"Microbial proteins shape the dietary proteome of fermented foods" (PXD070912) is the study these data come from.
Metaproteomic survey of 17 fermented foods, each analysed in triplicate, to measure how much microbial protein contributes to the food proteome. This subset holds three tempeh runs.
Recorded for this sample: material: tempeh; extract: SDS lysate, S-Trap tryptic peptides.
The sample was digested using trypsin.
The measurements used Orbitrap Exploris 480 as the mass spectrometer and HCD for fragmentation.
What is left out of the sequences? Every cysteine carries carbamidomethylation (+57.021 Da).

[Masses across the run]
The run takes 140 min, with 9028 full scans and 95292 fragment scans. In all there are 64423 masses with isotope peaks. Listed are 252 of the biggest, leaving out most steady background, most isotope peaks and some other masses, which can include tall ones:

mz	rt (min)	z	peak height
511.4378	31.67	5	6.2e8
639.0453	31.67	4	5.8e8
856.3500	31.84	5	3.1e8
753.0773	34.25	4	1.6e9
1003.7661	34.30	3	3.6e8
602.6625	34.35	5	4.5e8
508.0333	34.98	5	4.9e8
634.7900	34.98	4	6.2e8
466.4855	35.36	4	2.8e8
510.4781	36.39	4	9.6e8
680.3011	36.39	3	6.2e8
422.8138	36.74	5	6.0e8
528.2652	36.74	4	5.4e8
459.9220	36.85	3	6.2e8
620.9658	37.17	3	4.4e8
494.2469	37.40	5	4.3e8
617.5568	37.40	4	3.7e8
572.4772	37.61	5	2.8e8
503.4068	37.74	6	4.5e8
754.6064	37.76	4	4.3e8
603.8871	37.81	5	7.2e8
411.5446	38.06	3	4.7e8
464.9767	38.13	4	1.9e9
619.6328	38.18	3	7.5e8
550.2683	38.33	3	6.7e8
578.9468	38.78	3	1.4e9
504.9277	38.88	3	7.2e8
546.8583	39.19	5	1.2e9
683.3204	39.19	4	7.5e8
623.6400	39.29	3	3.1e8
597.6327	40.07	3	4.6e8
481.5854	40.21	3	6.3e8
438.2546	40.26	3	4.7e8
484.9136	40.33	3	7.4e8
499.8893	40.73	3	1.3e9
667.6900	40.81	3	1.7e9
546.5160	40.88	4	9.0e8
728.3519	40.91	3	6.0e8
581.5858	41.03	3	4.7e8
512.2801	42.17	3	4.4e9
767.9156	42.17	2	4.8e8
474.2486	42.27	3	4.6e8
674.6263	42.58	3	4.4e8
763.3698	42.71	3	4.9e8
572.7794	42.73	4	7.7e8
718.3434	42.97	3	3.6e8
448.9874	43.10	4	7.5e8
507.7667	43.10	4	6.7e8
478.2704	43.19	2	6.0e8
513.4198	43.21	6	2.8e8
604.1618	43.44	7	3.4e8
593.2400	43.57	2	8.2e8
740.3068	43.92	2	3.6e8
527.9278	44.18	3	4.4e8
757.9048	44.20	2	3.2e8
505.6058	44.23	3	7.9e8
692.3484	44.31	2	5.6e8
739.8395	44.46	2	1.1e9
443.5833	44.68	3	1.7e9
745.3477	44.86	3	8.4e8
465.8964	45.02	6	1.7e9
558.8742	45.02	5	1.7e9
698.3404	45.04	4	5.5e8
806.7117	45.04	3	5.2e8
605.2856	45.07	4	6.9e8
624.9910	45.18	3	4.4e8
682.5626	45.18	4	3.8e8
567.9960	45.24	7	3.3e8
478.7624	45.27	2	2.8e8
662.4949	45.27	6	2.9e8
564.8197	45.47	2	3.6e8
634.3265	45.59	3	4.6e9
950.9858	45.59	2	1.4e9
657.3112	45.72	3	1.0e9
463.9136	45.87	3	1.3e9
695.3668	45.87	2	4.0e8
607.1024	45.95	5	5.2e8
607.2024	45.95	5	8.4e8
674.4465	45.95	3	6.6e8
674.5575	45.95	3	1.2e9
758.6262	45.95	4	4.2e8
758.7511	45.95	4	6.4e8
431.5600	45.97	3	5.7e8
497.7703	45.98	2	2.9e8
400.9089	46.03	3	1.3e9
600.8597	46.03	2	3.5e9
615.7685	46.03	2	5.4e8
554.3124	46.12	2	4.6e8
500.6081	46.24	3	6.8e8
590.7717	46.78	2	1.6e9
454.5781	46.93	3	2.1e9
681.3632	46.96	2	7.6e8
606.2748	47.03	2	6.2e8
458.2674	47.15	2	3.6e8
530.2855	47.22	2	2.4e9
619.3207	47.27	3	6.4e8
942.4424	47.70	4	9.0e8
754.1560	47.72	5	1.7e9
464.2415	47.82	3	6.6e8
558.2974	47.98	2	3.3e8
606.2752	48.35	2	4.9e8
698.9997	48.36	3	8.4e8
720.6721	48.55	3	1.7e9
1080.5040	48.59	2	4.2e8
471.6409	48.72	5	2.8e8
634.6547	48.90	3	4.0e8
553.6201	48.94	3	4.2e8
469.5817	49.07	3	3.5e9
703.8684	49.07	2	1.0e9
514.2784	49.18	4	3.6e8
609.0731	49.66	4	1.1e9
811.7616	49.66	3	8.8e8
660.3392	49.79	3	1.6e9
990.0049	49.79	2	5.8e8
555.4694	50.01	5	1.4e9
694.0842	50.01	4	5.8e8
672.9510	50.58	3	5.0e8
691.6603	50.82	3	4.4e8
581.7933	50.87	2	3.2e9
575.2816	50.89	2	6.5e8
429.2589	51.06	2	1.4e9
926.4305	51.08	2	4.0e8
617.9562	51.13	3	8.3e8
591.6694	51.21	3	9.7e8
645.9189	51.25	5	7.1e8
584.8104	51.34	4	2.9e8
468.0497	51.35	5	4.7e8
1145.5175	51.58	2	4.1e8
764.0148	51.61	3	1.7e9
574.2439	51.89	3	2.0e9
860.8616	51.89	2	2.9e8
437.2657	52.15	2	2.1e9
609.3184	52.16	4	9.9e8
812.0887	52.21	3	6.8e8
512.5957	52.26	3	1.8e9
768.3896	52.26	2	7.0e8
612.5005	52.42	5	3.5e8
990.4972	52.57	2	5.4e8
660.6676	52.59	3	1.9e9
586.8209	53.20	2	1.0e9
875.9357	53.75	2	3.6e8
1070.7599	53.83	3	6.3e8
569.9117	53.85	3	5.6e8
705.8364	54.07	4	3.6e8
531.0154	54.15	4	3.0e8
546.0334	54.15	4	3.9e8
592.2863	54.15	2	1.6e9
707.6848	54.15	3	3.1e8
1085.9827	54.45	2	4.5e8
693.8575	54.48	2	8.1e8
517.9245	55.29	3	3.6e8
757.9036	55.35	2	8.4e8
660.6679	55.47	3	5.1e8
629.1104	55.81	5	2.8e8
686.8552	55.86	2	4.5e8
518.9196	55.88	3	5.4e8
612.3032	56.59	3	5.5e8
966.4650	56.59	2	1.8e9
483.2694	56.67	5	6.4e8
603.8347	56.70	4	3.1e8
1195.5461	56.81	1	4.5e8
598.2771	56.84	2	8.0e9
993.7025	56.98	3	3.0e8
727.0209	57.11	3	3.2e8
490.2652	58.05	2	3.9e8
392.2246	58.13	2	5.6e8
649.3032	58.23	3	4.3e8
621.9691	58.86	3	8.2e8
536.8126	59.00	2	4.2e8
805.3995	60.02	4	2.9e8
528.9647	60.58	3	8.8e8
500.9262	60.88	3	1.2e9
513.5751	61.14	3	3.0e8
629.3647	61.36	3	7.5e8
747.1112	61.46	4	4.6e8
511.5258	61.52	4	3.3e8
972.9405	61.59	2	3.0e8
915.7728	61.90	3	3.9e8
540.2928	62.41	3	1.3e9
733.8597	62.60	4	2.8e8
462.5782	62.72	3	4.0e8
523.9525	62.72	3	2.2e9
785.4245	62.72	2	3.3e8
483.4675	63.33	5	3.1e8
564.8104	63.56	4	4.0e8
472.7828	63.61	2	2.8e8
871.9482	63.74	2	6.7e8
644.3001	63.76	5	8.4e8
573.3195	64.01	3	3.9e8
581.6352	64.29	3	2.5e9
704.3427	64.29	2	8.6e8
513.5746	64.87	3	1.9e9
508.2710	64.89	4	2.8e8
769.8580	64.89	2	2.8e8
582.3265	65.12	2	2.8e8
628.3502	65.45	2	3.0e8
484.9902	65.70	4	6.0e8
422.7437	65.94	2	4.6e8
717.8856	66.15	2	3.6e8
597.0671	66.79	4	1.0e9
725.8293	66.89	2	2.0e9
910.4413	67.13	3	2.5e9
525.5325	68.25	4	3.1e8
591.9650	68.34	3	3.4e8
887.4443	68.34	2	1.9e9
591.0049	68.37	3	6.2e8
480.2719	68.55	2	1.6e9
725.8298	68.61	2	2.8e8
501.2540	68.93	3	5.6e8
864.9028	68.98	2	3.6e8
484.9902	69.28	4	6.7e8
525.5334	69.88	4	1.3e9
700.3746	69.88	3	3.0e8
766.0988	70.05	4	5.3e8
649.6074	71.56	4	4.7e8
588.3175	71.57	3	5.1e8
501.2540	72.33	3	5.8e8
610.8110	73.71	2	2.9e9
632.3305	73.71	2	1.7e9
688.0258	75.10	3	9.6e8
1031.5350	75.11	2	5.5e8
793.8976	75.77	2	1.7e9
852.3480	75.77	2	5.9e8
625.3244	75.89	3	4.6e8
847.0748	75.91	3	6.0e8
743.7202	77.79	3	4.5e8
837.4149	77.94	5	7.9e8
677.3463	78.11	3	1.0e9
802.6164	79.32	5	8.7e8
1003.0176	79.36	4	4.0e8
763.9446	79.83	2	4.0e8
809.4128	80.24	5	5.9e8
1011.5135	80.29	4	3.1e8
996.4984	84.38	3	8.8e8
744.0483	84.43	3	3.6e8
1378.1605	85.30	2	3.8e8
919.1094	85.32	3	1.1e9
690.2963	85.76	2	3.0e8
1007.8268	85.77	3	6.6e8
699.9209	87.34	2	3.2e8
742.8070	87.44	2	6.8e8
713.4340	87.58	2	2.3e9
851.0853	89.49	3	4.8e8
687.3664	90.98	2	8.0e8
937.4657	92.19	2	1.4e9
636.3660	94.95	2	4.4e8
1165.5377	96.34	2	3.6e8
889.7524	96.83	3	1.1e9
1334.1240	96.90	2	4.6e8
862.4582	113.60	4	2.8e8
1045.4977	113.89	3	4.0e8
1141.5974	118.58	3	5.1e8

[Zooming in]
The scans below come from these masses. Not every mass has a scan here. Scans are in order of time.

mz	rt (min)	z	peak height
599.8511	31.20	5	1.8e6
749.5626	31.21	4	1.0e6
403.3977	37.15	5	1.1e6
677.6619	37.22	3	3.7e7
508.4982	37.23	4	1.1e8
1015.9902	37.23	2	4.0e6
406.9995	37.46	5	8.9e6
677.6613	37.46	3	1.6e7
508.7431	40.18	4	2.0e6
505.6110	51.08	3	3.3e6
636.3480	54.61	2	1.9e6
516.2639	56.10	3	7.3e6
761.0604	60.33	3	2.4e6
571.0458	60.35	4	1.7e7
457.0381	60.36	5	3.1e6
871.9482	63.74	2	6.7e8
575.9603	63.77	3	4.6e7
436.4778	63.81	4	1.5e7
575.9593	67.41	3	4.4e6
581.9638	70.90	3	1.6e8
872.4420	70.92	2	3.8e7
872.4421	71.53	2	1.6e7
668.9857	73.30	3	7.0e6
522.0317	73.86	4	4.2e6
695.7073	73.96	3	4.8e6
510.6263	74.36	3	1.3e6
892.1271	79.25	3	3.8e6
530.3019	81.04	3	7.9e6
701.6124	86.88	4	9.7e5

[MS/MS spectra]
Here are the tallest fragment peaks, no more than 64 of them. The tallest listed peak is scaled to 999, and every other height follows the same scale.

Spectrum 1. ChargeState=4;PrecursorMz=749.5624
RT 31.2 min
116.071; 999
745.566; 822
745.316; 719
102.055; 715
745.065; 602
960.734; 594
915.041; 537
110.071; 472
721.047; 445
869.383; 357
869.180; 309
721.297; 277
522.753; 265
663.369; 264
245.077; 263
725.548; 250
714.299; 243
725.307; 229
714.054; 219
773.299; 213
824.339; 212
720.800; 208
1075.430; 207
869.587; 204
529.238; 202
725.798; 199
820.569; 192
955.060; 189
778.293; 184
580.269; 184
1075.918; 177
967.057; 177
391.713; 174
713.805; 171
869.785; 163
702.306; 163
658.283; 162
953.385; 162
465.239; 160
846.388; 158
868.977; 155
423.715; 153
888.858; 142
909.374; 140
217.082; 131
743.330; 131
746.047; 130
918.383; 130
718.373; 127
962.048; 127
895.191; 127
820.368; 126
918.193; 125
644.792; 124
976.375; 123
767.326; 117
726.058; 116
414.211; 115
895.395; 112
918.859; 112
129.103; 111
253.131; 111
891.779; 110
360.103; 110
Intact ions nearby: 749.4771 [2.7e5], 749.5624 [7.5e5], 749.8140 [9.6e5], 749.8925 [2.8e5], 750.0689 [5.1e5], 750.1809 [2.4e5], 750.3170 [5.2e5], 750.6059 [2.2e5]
Identified fragments: y1 = 116.071, y2 = 253.131, y6 = 718.373, y7^2 = 423.715, y15^2 = 918.859, y16^2 = 976.375, y19^3 = 778.293, b6 = 663.369, b8^2 = 465.239, b9^2 = 522.753, b10^2 = 580.269, b11^2 = 644.792, b12^2 = 702.306, b14^2 = 824.339, b15^2 = 888.858, b16^2 = 953.385, b18^2 = 1075.430, b23^3 = 915.041, b24^3 = 960.734, b7-18^2 = 391.713, prec-18^4 = 745.065, prec-17^4 = 745.316, int. ED-28 = 217.082, int. ED = 245.077, int. EDD = 360.103, imm E = 102.055, imm H = 110.071, prec-17^4+i = 745.566
Proposed peptides:
- RPSHGKHEDDEDEDEEEDQPRPDHP | high

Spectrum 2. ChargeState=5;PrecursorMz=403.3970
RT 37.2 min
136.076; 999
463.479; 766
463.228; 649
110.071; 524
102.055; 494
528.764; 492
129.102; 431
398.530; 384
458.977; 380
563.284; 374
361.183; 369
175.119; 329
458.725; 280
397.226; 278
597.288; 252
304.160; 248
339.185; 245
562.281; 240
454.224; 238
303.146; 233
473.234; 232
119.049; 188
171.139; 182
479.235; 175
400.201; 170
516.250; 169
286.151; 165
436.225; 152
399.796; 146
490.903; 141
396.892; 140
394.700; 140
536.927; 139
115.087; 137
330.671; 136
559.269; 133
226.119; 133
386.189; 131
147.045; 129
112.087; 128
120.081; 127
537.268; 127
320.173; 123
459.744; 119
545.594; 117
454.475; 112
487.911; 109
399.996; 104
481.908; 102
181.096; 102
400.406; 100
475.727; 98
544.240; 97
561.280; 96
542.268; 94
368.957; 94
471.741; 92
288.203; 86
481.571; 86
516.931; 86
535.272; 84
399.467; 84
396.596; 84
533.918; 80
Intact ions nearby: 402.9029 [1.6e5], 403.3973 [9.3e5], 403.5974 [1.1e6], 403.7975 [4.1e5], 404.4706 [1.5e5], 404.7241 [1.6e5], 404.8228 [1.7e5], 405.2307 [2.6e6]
Identified fragments: y1 = 175.119, y2 = 304.160, y3 = 361.183, y3^2 = 181.096, y9^2 = 471.741, y10^2 = 528.764, y11^2 = 597.288, y11^3 = 398.530, y12^3 = 436.225, y13^3 = 479.235, b2 = 320.173, y2-18 = 286.151, y9-17^2 = 463.228, b2-17 = 303.146, prec-18^5 = 399.796, prec-17^5 = 399.996, int. REEE = 544.240, imm E = 102.055, imm H = 110.071, imm R-17 = 112.087, imm Y = 136.076, prec-17^5+i = 400.201
Proposed peptides:
- YREEELHNLRGDGT[Dehydrated]GER | low
- YREEELHNLRGD[Dehydrated]GTGER | very low
These differ only in where the modification sits.

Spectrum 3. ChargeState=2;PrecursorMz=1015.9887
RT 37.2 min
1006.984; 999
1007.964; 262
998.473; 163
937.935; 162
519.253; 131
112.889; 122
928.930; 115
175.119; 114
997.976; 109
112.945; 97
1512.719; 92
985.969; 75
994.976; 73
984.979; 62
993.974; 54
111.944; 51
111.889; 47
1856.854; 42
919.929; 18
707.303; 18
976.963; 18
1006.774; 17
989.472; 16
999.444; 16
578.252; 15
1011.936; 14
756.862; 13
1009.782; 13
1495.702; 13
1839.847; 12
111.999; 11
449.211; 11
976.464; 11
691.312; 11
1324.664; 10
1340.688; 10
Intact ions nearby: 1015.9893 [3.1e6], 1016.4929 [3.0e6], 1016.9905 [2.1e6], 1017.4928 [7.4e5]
Identified fragments: y1 = 175.119, y5 = 519.253, y7 = 691.312, y12 = 1324.664, b3 = 449.211, b4 = 578.252, b5 = 707.303, b10 = 1340.688, b12 = 1512.719, b12^2 = 756.862, b16 = 1856.854, b16^2 = 928.930, b12-17 = 1495.702, b16-17 = 1839.847, b16-18^2 = 919.929, prec-18^2 = 1006.984
Proposed peptides:
- YREEELHNLRGDGTGER | fairly high

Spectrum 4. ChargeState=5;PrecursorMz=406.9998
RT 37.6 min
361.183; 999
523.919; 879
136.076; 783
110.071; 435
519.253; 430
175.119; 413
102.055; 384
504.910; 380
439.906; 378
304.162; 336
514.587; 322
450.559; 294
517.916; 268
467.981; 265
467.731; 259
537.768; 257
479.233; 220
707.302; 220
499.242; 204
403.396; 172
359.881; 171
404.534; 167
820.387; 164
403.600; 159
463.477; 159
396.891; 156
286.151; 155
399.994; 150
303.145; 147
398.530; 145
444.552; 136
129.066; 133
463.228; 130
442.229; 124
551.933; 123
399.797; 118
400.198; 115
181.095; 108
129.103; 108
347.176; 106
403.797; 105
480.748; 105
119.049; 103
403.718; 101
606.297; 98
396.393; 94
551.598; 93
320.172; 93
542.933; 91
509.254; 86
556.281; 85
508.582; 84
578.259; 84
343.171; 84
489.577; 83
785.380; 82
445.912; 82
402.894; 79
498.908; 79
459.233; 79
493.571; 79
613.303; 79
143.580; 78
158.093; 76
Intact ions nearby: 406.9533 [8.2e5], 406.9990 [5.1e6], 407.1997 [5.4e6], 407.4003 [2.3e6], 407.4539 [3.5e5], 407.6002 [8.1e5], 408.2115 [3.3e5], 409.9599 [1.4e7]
The same neutral mass as scan 3, in a different charge state and at about the same time. Recurring here: that scan's b4, b5, y1 and y5.
Identified fragments: y1 = 175.119, y2 = 304.162, y3 = 361.183, y3^2 = 181.095, y5 = 519.253, y9^2 = 480.748, y10^2 = 537.768, y11^2 = 606.297, y11^3 = 404.534, y12^3 = 442.229, b2 = 320.172, b4 = 578.259, b5 = 707.302, b6 = 820.387, b12^3 = 504.910, b13^2 = 785.380, b13^3 = 523.919, y1-17 = 158.093, y2-18 = 286.151, y2-18^2 = 143.580, y3-18 = 343.171, b2-17 = 303.145, prec-18^5 = 403.396, imm E = 102.055, imm H = 110.071, imm Y = 136.076, prec-18^5+i = 403.600, prec-18^5+2i = 403.797
Proposed peptides:
- YREEELHNLRGDGTGER | high

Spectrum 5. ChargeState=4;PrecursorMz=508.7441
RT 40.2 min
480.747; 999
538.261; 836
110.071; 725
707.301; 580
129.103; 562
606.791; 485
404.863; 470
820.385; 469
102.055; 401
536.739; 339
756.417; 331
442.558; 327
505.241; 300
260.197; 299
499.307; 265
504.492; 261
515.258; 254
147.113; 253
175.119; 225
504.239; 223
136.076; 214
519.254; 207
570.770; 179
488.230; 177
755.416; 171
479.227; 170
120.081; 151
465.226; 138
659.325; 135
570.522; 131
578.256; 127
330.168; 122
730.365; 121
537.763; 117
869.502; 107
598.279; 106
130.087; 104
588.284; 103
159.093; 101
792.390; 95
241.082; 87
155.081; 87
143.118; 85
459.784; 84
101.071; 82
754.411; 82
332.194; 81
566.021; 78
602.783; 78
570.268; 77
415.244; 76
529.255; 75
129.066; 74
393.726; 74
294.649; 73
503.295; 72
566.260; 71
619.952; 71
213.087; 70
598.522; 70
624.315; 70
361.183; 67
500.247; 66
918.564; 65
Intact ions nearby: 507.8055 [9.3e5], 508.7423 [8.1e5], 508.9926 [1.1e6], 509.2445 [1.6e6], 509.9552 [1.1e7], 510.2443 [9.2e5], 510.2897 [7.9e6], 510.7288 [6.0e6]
Against scan 3, this peptide measures about 0.98 Da heavier. Recurring here: scan 3's b4, b5, y1 and y5.
Identified fragments: y1 = 175.119, y3 = 361.183, y5 = 519.254, y9^2 = 480.747, y10^2 = 538.261, y11^2 = 606.791, y11^3 = 404.863, y12^3 = 442.558, b4 = 578.256, b5 = 707.301, b6 = 820.385, b7^2 = 479.227, b8^2 = 536.739, b12^3 = 505.241, b16^3 = 619.952, y10-18^2 = 529.255, y11-17^2 = 598.279, a6 = 792.390, prec-18^4 = 504.239, prec-17^4 = 504.492, imm E = 102.055, imm H = 110.071, imm Y = 136.076
Proposed peptides:
- YREEELHN[Deamidated]LRGDGTGER | high

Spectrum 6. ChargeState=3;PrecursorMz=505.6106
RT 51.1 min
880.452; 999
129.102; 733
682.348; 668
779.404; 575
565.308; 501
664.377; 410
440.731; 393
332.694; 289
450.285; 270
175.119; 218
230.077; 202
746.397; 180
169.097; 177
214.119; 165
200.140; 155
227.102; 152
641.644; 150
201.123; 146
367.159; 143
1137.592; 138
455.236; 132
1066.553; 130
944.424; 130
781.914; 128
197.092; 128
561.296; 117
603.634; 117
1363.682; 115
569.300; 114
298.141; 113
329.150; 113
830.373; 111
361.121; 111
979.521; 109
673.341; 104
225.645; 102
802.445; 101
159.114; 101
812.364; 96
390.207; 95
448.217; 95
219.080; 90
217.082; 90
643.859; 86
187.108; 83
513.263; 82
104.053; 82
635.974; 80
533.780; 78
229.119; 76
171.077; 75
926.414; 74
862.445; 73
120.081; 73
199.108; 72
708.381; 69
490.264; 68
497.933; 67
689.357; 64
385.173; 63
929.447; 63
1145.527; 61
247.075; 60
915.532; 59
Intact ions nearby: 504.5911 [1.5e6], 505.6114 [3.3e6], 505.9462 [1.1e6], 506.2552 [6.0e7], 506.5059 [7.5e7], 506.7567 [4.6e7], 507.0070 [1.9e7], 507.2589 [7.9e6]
Identified fragments: y1 = 175.119, y4 = 448.217, y5 = 561.296, y6 = 689.357, y7 = 802.445, y8 = 915.532, y11^2 = 643.859, y12^2 = 708.381, b2 = 229.119, a2 = 201.123
Proposed peptides:
- VEENKILQISGER | fairly high

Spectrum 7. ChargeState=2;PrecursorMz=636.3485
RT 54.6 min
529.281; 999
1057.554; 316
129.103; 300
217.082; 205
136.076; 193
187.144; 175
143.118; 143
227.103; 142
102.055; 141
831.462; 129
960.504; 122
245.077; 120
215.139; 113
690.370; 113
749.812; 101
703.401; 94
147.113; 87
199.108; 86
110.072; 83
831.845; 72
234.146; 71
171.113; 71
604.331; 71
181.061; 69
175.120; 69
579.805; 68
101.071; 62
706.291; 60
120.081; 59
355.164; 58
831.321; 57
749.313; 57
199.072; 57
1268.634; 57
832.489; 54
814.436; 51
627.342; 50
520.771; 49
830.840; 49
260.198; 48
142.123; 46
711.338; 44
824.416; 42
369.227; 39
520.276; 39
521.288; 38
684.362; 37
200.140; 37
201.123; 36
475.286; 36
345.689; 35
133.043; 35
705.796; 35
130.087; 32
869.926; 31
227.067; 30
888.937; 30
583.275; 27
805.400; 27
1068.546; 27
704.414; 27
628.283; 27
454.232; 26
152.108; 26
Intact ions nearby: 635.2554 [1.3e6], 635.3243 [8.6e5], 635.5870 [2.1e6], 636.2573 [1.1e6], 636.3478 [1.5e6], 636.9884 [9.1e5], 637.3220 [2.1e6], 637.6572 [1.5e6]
Identified fragments: y1 = 147.113, y2 = 234.146, y4 = 475.286, y5 = 604.331, y6 = 703.401, y7 = 831.462, y8 = 960.504, y9 = 1057.554, y9^2 = 529.281, y10^2 = 579.805, b2 = 215.139, y1-18 = 129.103, y1-17 = 130.087, y7-17 = 814.436, y9-18^2 = 520.276, y9-17^2 = 520.771, a2 = 187.144, prec-18^2 = 627.342, int. TP-28 = 171.113, int. TP = 199.108, int. IS = 201.123, int. PE = 227.103, int. PEQ = 355.164, int. PEQV = 454.232, int. PEQVE = 583.275, imm Q = 101.071, imm E = 102.055
Proposed peptides:
- LTPEQVEQISK | high

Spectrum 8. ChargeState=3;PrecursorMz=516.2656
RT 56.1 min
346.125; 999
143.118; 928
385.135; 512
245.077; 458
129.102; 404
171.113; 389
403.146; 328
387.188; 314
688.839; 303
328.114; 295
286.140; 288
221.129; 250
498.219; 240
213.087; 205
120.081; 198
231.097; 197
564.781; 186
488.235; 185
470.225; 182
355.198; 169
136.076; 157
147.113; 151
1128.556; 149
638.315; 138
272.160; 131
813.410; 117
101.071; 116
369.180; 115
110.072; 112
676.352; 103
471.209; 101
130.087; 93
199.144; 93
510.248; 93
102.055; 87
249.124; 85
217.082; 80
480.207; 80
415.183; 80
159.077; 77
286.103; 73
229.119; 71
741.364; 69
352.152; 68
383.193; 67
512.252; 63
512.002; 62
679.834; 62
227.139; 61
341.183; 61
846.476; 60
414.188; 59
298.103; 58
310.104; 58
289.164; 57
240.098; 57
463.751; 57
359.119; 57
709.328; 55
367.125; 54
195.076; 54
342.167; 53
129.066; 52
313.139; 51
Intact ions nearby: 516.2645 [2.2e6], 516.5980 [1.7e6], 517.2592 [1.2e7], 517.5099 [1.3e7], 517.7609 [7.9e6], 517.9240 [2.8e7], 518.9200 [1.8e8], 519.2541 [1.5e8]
Identified fragments: y1 = 147.113, y6 = 676.352, y7 = 813.410, y8^2 = 463.751, y10 = 1128.556, y10^2 = 564.781, y11^2 = 638.315, y12^2 = 688.839, b2 = 171.113, b3 = 272.160, y1-18 = 129.102, y1-17 = 130.087, y12-18^2 = 679.834, a2 = 143.118, imm E = 102.055, imm H = 110.072, imm F = 120.081
Proposed peptides:
- AVTFSDLHTEEGIK | high

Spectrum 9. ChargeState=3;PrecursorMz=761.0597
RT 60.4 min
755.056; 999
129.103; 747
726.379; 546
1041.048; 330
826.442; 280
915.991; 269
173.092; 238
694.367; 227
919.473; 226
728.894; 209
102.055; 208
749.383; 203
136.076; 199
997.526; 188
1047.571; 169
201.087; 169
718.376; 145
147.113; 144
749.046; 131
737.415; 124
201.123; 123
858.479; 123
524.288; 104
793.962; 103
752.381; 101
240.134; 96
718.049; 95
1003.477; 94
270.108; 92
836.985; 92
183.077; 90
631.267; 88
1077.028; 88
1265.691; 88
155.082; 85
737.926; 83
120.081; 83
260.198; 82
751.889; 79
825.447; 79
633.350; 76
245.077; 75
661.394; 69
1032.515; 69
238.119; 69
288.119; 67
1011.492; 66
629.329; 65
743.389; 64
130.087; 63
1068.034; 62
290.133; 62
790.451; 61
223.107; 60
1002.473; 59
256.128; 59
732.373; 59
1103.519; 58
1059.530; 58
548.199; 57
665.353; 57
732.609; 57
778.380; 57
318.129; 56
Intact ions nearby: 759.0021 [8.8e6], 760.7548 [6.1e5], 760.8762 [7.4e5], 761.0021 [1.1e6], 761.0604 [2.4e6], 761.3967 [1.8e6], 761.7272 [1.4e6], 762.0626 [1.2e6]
Identified fragments: y1 = 147.113, y2 = 260.198, y6 = 661.394, y8 = 919.473, y9 = 1047.571, y9^2 = 524.288, y13^2 = 737.415, y14^2 = 793.962, y15^2 = 858.479, y16^2 = 915.991, y17^2 = 997.526, y17^3 = 665.353, y18^2 = 1041.048, y18^3 = 694.367, y19^3 = 718.049, b2 = 201.087, b3 = 288.119, b18^2 = 1011.492, b19^2 = 1068.034, y1-18 = 129.103, y1-17 = 130.087, y13-17^2 = 728.894, y18-17^2 = 1032.515, b2-18 = 183.077, b3-18 = 270.108, b5-18 = 548.199, b10-18 = 1103.519, b18-18^2 = 1002.473, b19-17^2 = 1059.530, a1 = 102.055, a2 = 173.092, prec-18^3 = 755.056, int. DE = 245.077, imm Y = 136.076
Proposed peptides:
- EASYDEIKNAIKEESEGKLK | high

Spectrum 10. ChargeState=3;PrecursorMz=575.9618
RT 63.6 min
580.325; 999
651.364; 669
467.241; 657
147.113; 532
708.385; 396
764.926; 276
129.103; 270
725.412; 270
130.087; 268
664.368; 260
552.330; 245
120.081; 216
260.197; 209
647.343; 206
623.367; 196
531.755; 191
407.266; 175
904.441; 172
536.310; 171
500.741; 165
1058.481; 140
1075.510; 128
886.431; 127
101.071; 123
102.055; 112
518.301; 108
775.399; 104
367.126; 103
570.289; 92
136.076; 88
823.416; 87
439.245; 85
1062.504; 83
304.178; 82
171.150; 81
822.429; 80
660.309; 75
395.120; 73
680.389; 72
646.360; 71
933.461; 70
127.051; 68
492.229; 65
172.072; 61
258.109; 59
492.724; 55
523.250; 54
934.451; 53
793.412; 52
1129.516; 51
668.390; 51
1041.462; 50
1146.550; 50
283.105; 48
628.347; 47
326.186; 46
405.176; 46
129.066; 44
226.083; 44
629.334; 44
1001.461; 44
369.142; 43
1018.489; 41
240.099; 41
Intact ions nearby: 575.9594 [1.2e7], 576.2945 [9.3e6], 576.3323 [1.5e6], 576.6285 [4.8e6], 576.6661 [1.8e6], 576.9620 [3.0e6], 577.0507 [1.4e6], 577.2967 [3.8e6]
Identified fragments: y1 = 147.113, y2 = 260.197, y3 = 407.266, y4 = 536.310, y5 = 664.368, y6 = 793.412, y7 = 904.441, y8 = 1018.489, y9 = 1075.510, y10 = 1146.550, b2 = 304.178, b3 = 467.241, b4 = 580.325, b5 = 651.364, b5^2 = 326.186, b6 = 708.385, b7 = 822.429, b8 = 933.461, b9 = 1062.504, b9^2 = 531.755, b11^2 = 660.309, y1-18 = 129.103, y1-17 = 130.087, y4-18 = 518.301, y5-18 = 646.360, y5-17 = 647.343, y6-18 = 775.399, y7-18 = 886.431, y8-17 = 1001.461, y8-18^2 = 500.741, y9-17 = 1058.481, y10-17 = 1129.516, a3 = 439.245, a4 = 552.330, a5 = 623.367, a6 = 680.389, prec-17^3 = 570.289, int. AG = 129.066, int. GN = 172.072, int. NQ[Ammonia-loss] = 226.083, int. EQ-18 = 240.099, int. EQ = 258.109, int. GNQ[Ammonia-loss] = 283.105, int. Q[Ammonia-loss]EQ = 369.142, int. QEF = 405.176, imm Q = 101.071, imm E = 102.055, imm F = 120.081, imm Y = 136.076
Proposed peptides:
- RFYLAGNQ[Ammonia-loss]EQEFLK | fairly high

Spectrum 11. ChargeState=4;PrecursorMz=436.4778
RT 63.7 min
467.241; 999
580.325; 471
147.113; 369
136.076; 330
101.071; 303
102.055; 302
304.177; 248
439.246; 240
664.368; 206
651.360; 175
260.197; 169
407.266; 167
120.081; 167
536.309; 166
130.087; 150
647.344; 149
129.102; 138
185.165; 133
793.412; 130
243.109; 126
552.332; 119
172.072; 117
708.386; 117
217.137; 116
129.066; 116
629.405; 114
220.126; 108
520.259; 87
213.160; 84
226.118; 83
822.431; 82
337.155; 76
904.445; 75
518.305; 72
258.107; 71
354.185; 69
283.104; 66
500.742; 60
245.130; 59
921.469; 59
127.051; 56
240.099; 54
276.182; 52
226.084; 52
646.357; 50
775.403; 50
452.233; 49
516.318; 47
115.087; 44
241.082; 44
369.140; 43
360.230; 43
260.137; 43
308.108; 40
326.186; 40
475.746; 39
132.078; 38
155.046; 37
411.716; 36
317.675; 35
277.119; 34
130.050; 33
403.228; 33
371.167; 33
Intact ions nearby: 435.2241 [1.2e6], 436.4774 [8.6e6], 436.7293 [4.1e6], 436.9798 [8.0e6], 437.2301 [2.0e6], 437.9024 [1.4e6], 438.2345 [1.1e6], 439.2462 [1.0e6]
Compared with scan 10, this peptide measures about 17.02 Da heavier. Recurring here: that scan's b6, b7, y1, y2, y3, y4, y5 and y6. Moved by the same mass: that scan's y7 to 921.469.
Identified fragments: y1 = 147.113, y2 = 260.197, y3 = 407.266, y4 = 536.309, y5 = 664.368, y6 = 793.412, y7 = 921.469, b2 = 304.177, b3 = 467.241, b4 = 580.325, b5 = 651.360, b5^2 = 326.186, b6 = 708.386, b7 = 822.431, b7^2 = 411.716, b8^2 = 475.746, y1-18 = 129.102, y1-17 = 130.087, y5-18 = 646.357, y5-17 = 647.344, y6-18 = 775.403, y7-17 = 904.445, y7-18^2 = 452.233, b5-17^2 = 317.675, a2 = 276.182, a3 = 439.246, a4 = 552.332, int. AG = 129.066, int. GN = 172.072, int. QE-18 = 240.099, int. NQ = 243.109, int. QE = 258.107, int. EF = 277.119, int. AGNQ = 371.167, imm Q = 101.071, imm E = 102.055, imm F = 120.081, imm Y = 136.076
Proposed peptides:
- RFYLAGNQEQEFLK | high

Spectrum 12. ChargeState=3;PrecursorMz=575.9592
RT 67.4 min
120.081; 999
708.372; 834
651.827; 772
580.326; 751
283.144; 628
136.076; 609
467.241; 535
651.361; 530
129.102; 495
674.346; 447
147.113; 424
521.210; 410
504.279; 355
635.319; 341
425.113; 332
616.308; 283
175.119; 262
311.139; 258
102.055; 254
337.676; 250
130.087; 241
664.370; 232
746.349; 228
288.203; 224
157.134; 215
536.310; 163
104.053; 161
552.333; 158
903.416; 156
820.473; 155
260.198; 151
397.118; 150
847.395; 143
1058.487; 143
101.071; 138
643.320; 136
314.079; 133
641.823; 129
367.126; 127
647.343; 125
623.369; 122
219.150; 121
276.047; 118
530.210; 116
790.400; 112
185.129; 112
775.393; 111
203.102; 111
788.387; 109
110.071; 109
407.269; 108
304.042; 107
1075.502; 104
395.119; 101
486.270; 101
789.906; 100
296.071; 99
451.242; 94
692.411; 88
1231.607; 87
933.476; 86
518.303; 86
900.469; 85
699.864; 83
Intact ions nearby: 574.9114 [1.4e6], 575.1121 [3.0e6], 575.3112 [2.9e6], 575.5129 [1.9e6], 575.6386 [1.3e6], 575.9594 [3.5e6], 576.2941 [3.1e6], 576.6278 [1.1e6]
Same precursor as scan 10, but 4 min later. A modification may sit on another residue here, which would move the fragments between the two sites. The peaks in common include scan 10's b4, b5, y1, y2, y3, y4, y5 and y9.
Identified fragments: y1 = 147.113, y2 = 260.198, y3 = 407.269, y4 = 536.310, y5 = 664.370, y9 = 1075.502, b3 = 467.241, b4 = 580.326, b5 = 651.361, y1-18 = 129.102, y1-17 = 130.087, y4-18 = 518.303, y5-17 = 647.343, y6-18 = 775.393, y9-17 = 1058.487, a4 = 552.333, a5 = 623.369, int. LA-28 = 157.134, int. LA = 185.129, int. FY-28 = 283.144, int. FY = 311.139, imm Q = 101.071, imm E = 102.055, imm F = 120.081, imm Y = 136.076
Proposed peptides:
- RFYLAGN[Ammonia-loss]QEQEFLK | low
- RFYLAGNQ[Ammonia-loss]EQEFLK | very low
These differ only in where the modification sits.

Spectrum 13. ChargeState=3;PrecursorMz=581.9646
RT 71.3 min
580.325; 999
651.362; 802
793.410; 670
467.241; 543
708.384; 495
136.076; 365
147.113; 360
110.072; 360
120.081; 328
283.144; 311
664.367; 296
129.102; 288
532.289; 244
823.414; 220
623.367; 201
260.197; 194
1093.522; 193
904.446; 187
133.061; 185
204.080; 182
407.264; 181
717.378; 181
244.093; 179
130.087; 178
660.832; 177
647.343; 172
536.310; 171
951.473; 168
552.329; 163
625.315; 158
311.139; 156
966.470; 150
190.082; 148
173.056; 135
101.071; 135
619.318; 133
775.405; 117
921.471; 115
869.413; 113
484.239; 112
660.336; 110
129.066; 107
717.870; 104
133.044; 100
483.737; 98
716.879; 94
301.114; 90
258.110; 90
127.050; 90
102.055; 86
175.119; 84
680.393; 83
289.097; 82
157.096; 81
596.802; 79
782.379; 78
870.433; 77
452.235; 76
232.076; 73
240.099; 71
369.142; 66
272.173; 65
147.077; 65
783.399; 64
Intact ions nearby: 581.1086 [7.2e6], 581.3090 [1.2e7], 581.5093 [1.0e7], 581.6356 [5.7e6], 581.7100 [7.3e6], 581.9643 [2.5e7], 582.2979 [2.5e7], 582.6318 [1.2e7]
Against scan 11, this peptide measures about 0.99 Da heavier. Recurring here: scan 11's b6, y1, y2, y3, y4, y5, y6 and y7. Shifted by that mass: that scan's b7 to 823.414.
Identified fragments: y1 = 147.113, y2 = 260.197, y3 = 407.264, y4 = 536.310, y5 = 664.367, y6 = 793.410, y7 = 921.471, y9 = 1093.522, b3 = 467.241, b4 = 580.325, b5 = 651.362, b6 = 708.384, b7 = 823.414, b8 = 951.473, y1-18 = 129.102, y1-17 = 130.087, y5-17 = 647.343, y6-18 = 775.405, y7-17 = 904.446, y7-18^2 = 452.235, a4 = 552.329, a5 = 623.367, a6 = 680.393, int. AG = 129.066, int. GN[Deamidated] = 173.056, int. QE-18 = 240.099, int. N[Deamidated]Q = 244.093, int. QE = 258.110, int. FY-28 = 283.144, int. GN[Deamidated]Q = 301.114, int. FY = 311.139, imm Q = 101.071, imm E = 102.055, imm F = 120.081, imm Y = 136.076
Proposed peptides:
- RFYLAGN[Deamidated]QEQEFLK | high

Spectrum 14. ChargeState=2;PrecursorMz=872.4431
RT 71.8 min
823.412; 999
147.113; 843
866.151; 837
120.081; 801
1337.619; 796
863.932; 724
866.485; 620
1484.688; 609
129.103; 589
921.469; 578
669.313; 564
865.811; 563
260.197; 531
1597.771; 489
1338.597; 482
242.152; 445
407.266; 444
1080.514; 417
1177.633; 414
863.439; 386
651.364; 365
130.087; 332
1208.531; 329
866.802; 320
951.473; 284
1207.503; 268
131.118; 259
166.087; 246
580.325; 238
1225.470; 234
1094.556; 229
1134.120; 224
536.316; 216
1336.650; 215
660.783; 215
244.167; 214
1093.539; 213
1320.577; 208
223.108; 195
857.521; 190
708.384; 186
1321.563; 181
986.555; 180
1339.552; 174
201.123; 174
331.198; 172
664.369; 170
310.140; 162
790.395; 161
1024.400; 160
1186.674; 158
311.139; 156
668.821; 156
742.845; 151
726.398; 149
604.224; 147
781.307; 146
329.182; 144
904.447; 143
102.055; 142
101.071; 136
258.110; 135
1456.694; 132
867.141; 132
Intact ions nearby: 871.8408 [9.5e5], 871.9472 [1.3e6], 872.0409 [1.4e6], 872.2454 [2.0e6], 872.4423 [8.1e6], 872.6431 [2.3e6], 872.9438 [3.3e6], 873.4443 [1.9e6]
The same neutral mass as scan 13, at another charge and at about the same time. Shared peaks include scan 13's b7, b8, y1, y2, y3, y4, y5 and y7.
Identified fragments: y1 = 147.113, y2 = 260.197, y3 = 407.266, y4 = 536.316, y5 = 664.369, y7 = 921.469, b4 = 580.325, b5 = 651.364, b6 = 708.384, b7 = 823.412, b8 = 951.473, b9 = 1080.514, b11 = 1337.619, b11^2 = 669.313, b12 = 1484.688, b12^2 = 742.845, b13 = 1597.771, y1-18 = 129.103, y1-17 = 130.087, y7-17 = 904.447, b11-17 = 1320.577, a12 = 1456.694, prec-18^2 = 863.439, prec-17^2 = 863.932, int. LAG = 242.152, int. QE = 258.110, int. FY = 311.139, imm Q = 101.071, imm E = 102.055, imm F = 120.081
Proposed peptides:
- RFYLAGN[Deamidated]QEQEFLK | high

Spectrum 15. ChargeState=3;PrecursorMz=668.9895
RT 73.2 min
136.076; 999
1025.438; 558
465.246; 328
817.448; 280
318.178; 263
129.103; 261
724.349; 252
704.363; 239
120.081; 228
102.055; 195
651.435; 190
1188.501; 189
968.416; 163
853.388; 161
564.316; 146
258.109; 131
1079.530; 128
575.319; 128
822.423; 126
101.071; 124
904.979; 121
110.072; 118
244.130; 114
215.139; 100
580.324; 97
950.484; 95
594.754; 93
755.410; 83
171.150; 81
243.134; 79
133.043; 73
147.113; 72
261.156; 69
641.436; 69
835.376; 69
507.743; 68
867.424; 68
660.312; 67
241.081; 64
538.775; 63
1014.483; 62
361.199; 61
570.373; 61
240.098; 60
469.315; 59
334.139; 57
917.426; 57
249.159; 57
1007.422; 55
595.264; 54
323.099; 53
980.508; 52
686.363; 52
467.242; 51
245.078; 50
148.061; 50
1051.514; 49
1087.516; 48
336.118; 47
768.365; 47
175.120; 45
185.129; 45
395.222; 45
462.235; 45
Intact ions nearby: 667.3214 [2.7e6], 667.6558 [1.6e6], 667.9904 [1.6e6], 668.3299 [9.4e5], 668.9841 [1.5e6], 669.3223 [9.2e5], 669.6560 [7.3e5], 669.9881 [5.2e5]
Identified fragments: y1 = 147.113, y3 = 261.156, y4 = 318.178, y5 = 465.246, y6 = 564.316, y7 = 724.349, y8 = 853.388, y9 = 968.416, y10 = 1025.438, y11 = 1188.501, y11^2 = 594.754, b2 = 243.134, b6 = 704.363, b7 = 817.448, b8 = 980.508, y1-18 = 129.103, y3-17 = 244.130, y8-18 = 835.376, y10-18 = 1007.422, a2 = 215.139, int. AL = 185.129, int. DE = 245.078, int. DFA = 334.139, int. YGD = 336.118, int. KDFA = 462.235, imm E = 102.055, imm F = 120.081, imm C(cam) = 133.043, imm Y = 136.076
Proposed peptides:
- IEKDFALYGDECVFGGGK | high

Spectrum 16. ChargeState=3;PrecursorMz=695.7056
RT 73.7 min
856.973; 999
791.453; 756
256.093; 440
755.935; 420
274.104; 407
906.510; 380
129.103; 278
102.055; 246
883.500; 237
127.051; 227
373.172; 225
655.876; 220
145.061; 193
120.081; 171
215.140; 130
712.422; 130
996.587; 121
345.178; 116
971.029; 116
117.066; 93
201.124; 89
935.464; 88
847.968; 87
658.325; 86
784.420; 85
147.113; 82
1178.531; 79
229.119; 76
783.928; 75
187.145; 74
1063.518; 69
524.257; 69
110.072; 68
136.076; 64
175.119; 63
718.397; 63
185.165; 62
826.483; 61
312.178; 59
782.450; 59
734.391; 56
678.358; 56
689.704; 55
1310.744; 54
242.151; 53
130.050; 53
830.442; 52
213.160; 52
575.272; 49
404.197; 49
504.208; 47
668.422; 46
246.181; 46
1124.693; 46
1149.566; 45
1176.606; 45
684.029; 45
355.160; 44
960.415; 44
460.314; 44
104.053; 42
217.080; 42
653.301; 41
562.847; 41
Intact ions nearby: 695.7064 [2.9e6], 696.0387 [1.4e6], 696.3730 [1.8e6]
Identified fragments: y1 = 147.113, y2 = 246.181, y4 = 460.314, y8 = 826.483, y9 = 883.500, y10 = 996.587, y11^2 = 562.847, y13 = 1310.744, y13^2 = 655.876, y14^2 = 712.422, y15^2 = 755.935, y16^2 = 791.453, y17^2 = 856.973, y18^2 = 906.510, y19^2 = 971.029, b2 = 145.061, b3 = 274.104, b4 = 373.172, b5 = 504.208, y1-18 = 129.103, y16-18^2 = 782.450, y17-18^2 = 847.968, b2-18 = 127.051, b3-18 = 256.093, b4-18 = 355.160, a2 = 117.066, a4 = 345.178, prec-18^3 = 689.704, int. LV-28 = 185.165, int. TL-28 = 187.145, int. SI = 201.124, int. LV = 213.160, int. TL = 215.140, int. SE = 217.080, int. EV = 229.119, imm E = 102.055, imm M = 104.053, imm H = 110.072
Proposed peptides:
- GSEVMASIGEKLGSAAHTLVK | high

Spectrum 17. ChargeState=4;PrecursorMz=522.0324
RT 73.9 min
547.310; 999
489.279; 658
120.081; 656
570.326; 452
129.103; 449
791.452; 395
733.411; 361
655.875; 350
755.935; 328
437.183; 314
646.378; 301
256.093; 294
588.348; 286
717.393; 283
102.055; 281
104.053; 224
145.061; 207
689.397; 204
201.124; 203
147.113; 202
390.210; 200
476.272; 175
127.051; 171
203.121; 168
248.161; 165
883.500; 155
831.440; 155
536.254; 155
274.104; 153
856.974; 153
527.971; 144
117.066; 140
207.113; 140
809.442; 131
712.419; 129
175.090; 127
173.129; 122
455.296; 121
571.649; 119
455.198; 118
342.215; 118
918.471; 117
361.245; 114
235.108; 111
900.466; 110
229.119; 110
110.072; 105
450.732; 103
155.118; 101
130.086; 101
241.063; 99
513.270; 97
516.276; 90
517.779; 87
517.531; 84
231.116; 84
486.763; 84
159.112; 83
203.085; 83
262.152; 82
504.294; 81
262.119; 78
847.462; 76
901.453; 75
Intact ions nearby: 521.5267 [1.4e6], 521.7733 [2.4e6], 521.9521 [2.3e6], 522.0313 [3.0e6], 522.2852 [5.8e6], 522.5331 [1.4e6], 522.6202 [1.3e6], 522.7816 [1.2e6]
Same neutral mass as scan 16, in a different charge state and at about the same time. Shared peaks include that scan's b3, y1, y9, y13^2, y14^2, y15^2, y16^2 and y17^2.
Identified fragments: y1 = 147.113, y9 = 883.500, y13^2 = 655.875, y14^2 = 712.419, y15^2 = 755.935, y15^3 = 504.294, y16^2 = 791.452, y16^3 = 527.971, y17^2 = 856.974, y17^3 = 571.649, b2 = 145.061, b3 = 274.104, y1-18 = 129.103, y1-17 = 130.086, b2-18 = 127.051, b3-18 = 256.093, a2 = 117.066, prec-18^4 = 517.531, prec-17^4 = 517.779, imm E = 102.055, imm M = 104.053, imm H = 110.072
Proposed peptides:
- GSEVMASIGEKLGSAAHTLVK | fairly high
Probable second peptide in the scan: KNVLDFNSVADLTK (3+, m/z 521.95): y2 = 248.161, b3 = 342.215, y3 = 361.245, b4 = 455.296, y4 = 476.272, y5 = 547.310, b5 = 570.326, y6 = 646.378, b6 = 717.393, y7 = 733.411, b7 = 831.440, b8 = 918.471

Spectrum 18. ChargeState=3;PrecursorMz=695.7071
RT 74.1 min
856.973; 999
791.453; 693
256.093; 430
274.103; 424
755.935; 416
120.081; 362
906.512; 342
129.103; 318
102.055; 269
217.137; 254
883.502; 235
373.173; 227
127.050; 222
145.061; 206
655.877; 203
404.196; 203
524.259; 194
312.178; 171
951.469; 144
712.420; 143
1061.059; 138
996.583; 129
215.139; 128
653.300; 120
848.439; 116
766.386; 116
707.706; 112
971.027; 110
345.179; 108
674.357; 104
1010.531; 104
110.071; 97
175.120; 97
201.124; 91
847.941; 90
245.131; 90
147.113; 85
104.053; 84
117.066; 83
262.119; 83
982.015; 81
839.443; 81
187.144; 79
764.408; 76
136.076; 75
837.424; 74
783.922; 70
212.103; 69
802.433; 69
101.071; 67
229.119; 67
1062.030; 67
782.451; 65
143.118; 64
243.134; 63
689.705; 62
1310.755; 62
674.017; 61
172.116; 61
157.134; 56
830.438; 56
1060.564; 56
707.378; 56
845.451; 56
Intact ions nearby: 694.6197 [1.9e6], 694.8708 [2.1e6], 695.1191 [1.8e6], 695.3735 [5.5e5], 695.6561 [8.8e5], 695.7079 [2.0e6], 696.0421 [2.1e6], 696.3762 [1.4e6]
The same neutral mass as scan 17, at another charge and at about the same time. Recurring here: scan 17's b3, y1, y9, y13^2, y14^2, y15^2, y16^2 and y17^2.
Identified fragments: y1 = 147.113, y9 = 883.502, y10 = 996.583, y13 = 1310.755, y13^2 = 655.877, y14^2 = 712.420, y15^2 = 755.935, y16^2 = 791.453, y17^2 = 856.973, y18^2 = 906.512, y19^2 = 971.027, b2 = 145.061, b3 = 274.103, b4 = 373.173, y1-18 = 129.103, y16-18^2 = 782.451, b2-18 = 127.050, b3-18 = 256.093, a2 = 117.066, a4 = 345.179, prec-18^3 = 689.705, int. TL-28 = 187.144, int. SI = 201.124, int. TL = 215.139, int. EV = 229.119, imm E = 102.055, imm M = 104.053, imm H = 110.071
Proposed peptides:
- GSEVMASIGEKLGSAAHTLVK | high

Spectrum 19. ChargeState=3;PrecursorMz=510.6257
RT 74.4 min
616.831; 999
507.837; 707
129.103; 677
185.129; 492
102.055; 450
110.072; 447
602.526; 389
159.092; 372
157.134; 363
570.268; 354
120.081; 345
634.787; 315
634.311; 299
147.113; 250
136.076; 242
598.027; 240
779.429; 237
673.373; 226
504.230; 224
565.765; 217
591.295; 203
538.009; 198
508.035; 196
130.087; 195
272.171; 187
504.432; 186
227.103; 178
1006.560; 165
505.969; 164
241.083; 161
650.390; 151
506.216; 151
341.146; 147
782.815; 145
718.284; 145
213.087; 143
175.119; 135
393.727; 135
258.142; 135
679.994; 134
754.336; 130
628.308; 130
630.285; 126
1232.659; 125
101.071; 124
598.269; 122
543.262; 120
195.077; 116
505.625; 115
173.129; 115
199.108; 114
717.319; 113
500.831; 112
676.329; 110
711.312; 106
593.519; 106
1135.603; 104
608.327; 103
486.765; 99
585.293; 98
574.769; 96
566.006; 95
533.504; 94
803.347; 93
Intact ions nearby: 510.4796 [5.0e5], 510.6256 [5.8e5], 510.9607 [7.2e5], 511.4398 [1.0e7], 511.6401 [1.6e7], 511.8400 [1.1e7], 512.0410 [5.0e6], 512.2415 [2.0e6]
Identified fragments: y1 = 147.113, y5 = 650.390, y6 = 779.429, y8 = 1006.560, y9 = 1135.603, y10 = 1232.659, y10^2 = 616.831, y11^2 = 673.373, b2 = 185.129, y1-18 = 129.103, y1-17 = 130.087, a2 = 157.134, int. PEN = 341.146, imm E = 102.055, imm F = 120.081
Proposed peptides:
- IALPENIEFDKIK | high

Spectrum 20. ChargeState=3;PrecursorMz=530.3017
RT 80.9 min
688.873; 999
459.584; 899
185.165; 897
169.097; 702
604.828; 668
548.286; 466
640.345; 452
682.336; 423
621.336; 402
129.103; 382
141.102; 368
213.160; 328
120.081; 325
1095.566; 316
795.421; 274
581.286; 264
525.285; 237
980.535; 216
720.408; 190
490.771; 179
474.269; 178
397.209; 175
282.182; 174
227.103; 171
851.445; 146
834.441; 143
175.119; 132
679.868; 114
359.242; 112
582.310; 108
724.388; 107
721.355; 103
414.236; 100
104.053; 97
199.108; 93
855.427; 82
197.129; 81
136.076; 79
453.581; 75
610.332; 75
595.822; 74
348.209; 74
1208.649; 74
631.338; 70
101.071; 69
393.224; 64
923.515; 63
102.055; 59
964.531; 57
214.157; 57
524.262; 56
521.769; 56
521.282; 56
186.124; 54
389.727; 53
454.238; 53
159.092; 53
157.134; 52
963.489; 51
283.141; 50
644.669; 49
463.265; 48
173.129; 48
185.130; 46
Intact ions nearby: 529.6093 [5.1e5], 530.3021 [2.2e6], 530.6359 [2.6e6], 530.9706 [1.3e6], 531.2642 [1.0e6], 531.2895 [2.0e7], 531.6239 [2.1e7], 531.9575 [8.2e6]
Identified fragments: y1 = 175.119, y3 = 393.224, y4 = 524.262, y5 = 581.286, y6 = 682.336, y7 = 795.421, y8 = 923.515, y9 = 980.535, y9^2 = 490.771, y10 = 1095.566, y10^2 = 548.286, y11 = 1208.649, y11^2 = 604.828, y12^2 = 640.345, y13^2 = 688.873, y13^3 = 459.584, b2 = 213.160, y11-18^2 = 595.822, y12-18^2 = 631.338, y13-18^2 = 679.868, a2 = 185.165, int. PA-28 = 141.102, int. AL-28 = 157.134, int. PA = 169.097, int. AL = 185.130, int. GK = 186.124, int. LPA = 282.182, int. PALN[Deamidated] = 397.209, int. LN[Deamidated]GK = 414.236, imm M = 104.053, imm F = 120.081
Proposed peptides:
- VLPALN[Deamidated]GKLTGMAFR | high

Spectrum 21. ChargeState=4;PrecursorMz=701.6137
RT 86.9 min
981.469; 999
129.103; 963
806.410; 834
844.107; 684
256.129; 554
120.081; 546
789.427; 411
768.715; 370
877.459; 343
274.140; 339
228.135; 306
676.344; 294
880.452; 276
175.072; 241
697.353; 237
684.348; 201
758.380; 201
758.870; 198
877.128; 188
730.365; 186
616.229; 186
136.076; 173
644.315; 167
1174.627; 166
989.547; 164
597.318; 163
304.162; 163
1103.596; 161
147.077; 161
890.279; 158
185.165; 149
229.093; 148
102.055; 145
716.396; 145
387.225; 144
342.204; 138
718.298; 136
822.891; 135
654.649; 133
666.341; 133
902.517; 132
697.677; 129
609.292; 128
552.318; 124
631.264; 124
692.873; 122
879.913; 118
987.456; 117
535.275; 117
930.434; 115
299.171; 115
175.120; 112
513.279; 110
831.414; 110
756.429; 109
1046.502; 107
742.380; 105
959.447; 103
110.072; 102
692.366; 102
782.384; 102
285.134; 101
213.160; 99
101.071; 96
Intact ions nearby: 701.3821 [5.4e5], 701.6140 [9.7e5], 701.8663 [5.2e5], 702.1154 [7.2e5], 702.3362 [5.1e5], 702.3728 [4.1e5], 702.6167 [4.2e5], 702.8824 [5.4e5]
Identified fragments: y1 = 175.120, y6 = 716.396, y9^2 = 552.318, y13^2 = 782.384, y16^2 = 981.469, y16^3 = 654.649, y17^3 = 697.353, y18^3 = 730.365, y19^3 = 768.715, y20^3 = 806.410, y21^3 = 844.107, y22^3 = 877.128, b2 = 175.072, b3 = 274.140, b4 = 387.225, b3-18 = 256.129, b6-18 = 597.318, a2 = 147.077, int. VL-28 = 185.165, int. VL = 213.160, int. LLD = 342.204, imm E = 102.055, y22^3+i = 877.459
Proposed peptides:
- SSVLLDVKPWDDETDMKKLEEAVR | fairly high

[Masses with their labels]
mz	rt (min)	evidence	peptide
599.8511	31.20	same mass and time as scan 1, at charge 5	RPSHGKHEDDEDEDEEEDQPRPDHP
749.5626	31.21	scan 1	RPSHGKHEDDEDEDEEEDQPRPDHP
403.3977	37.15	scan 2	YREEELHNLRGDGT[Dehydrated]GER (site uncertain)
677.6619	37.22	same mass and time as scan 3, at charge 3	YREEELHNLRGDGTGER
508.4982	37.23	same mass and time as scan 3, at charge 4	YREEELHNLRGDGTGER
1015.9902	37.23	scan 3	YREEELHNLRGDGTGER
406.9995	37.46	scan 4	YREEELHNLRGDGTGER
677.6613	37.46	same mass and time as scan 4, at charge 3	YREEELHNLRGDGTGER
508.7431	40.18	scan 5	YREEELHN[Deamidated]LRGDGTGER
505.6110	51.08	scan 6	VEENKILQISGER
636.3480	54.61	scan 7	LTPEQVEQISK
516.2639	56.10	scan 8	AVTFSDLHTEEGIK
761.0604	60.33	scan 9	EASYDEIKNAIKEESEGKLK
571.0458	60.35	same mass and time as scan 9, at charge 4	EASYDEIKNAIKEESEGKLK
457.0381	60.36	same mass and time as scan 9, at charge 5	EASYDEIKNAIKEESEGKLK
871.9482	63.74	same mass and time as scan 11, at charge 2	RFYLAGNQEQEFLK
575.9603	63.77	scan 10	RFYLAGNQ[Ammonia-loss]EQEFLK
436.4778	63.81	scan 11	RFYLAGNQEQEFLK
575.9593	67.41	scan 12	RFYLAGN[Ammonia-loss]QEQEFLK (uncertain)
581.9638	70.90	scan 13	RFYLAGN[Deamidated]QEQEFLK
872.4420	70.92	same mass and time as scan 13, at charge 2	RFYLAGN[Deamidated]QEQEFLK
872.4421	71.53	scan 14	RFYLAGN[Deamidated]QEQEFLK
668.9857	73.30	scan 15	IEKDFALYGDECVFGGGK
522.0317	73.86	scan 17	GSEVMASIGEKLGSAAHTLVK
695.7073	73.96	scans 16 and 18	GSEVMASIGEKLGSAAHTLVK
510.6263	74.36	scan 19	IALPENIEFDKIK
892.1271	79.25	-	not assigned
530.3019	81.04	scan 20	VLPALN[Deamidated]GKLTGMAFR
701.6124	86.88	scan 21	SSVLLDVKPWDDETDMKKLEEAVR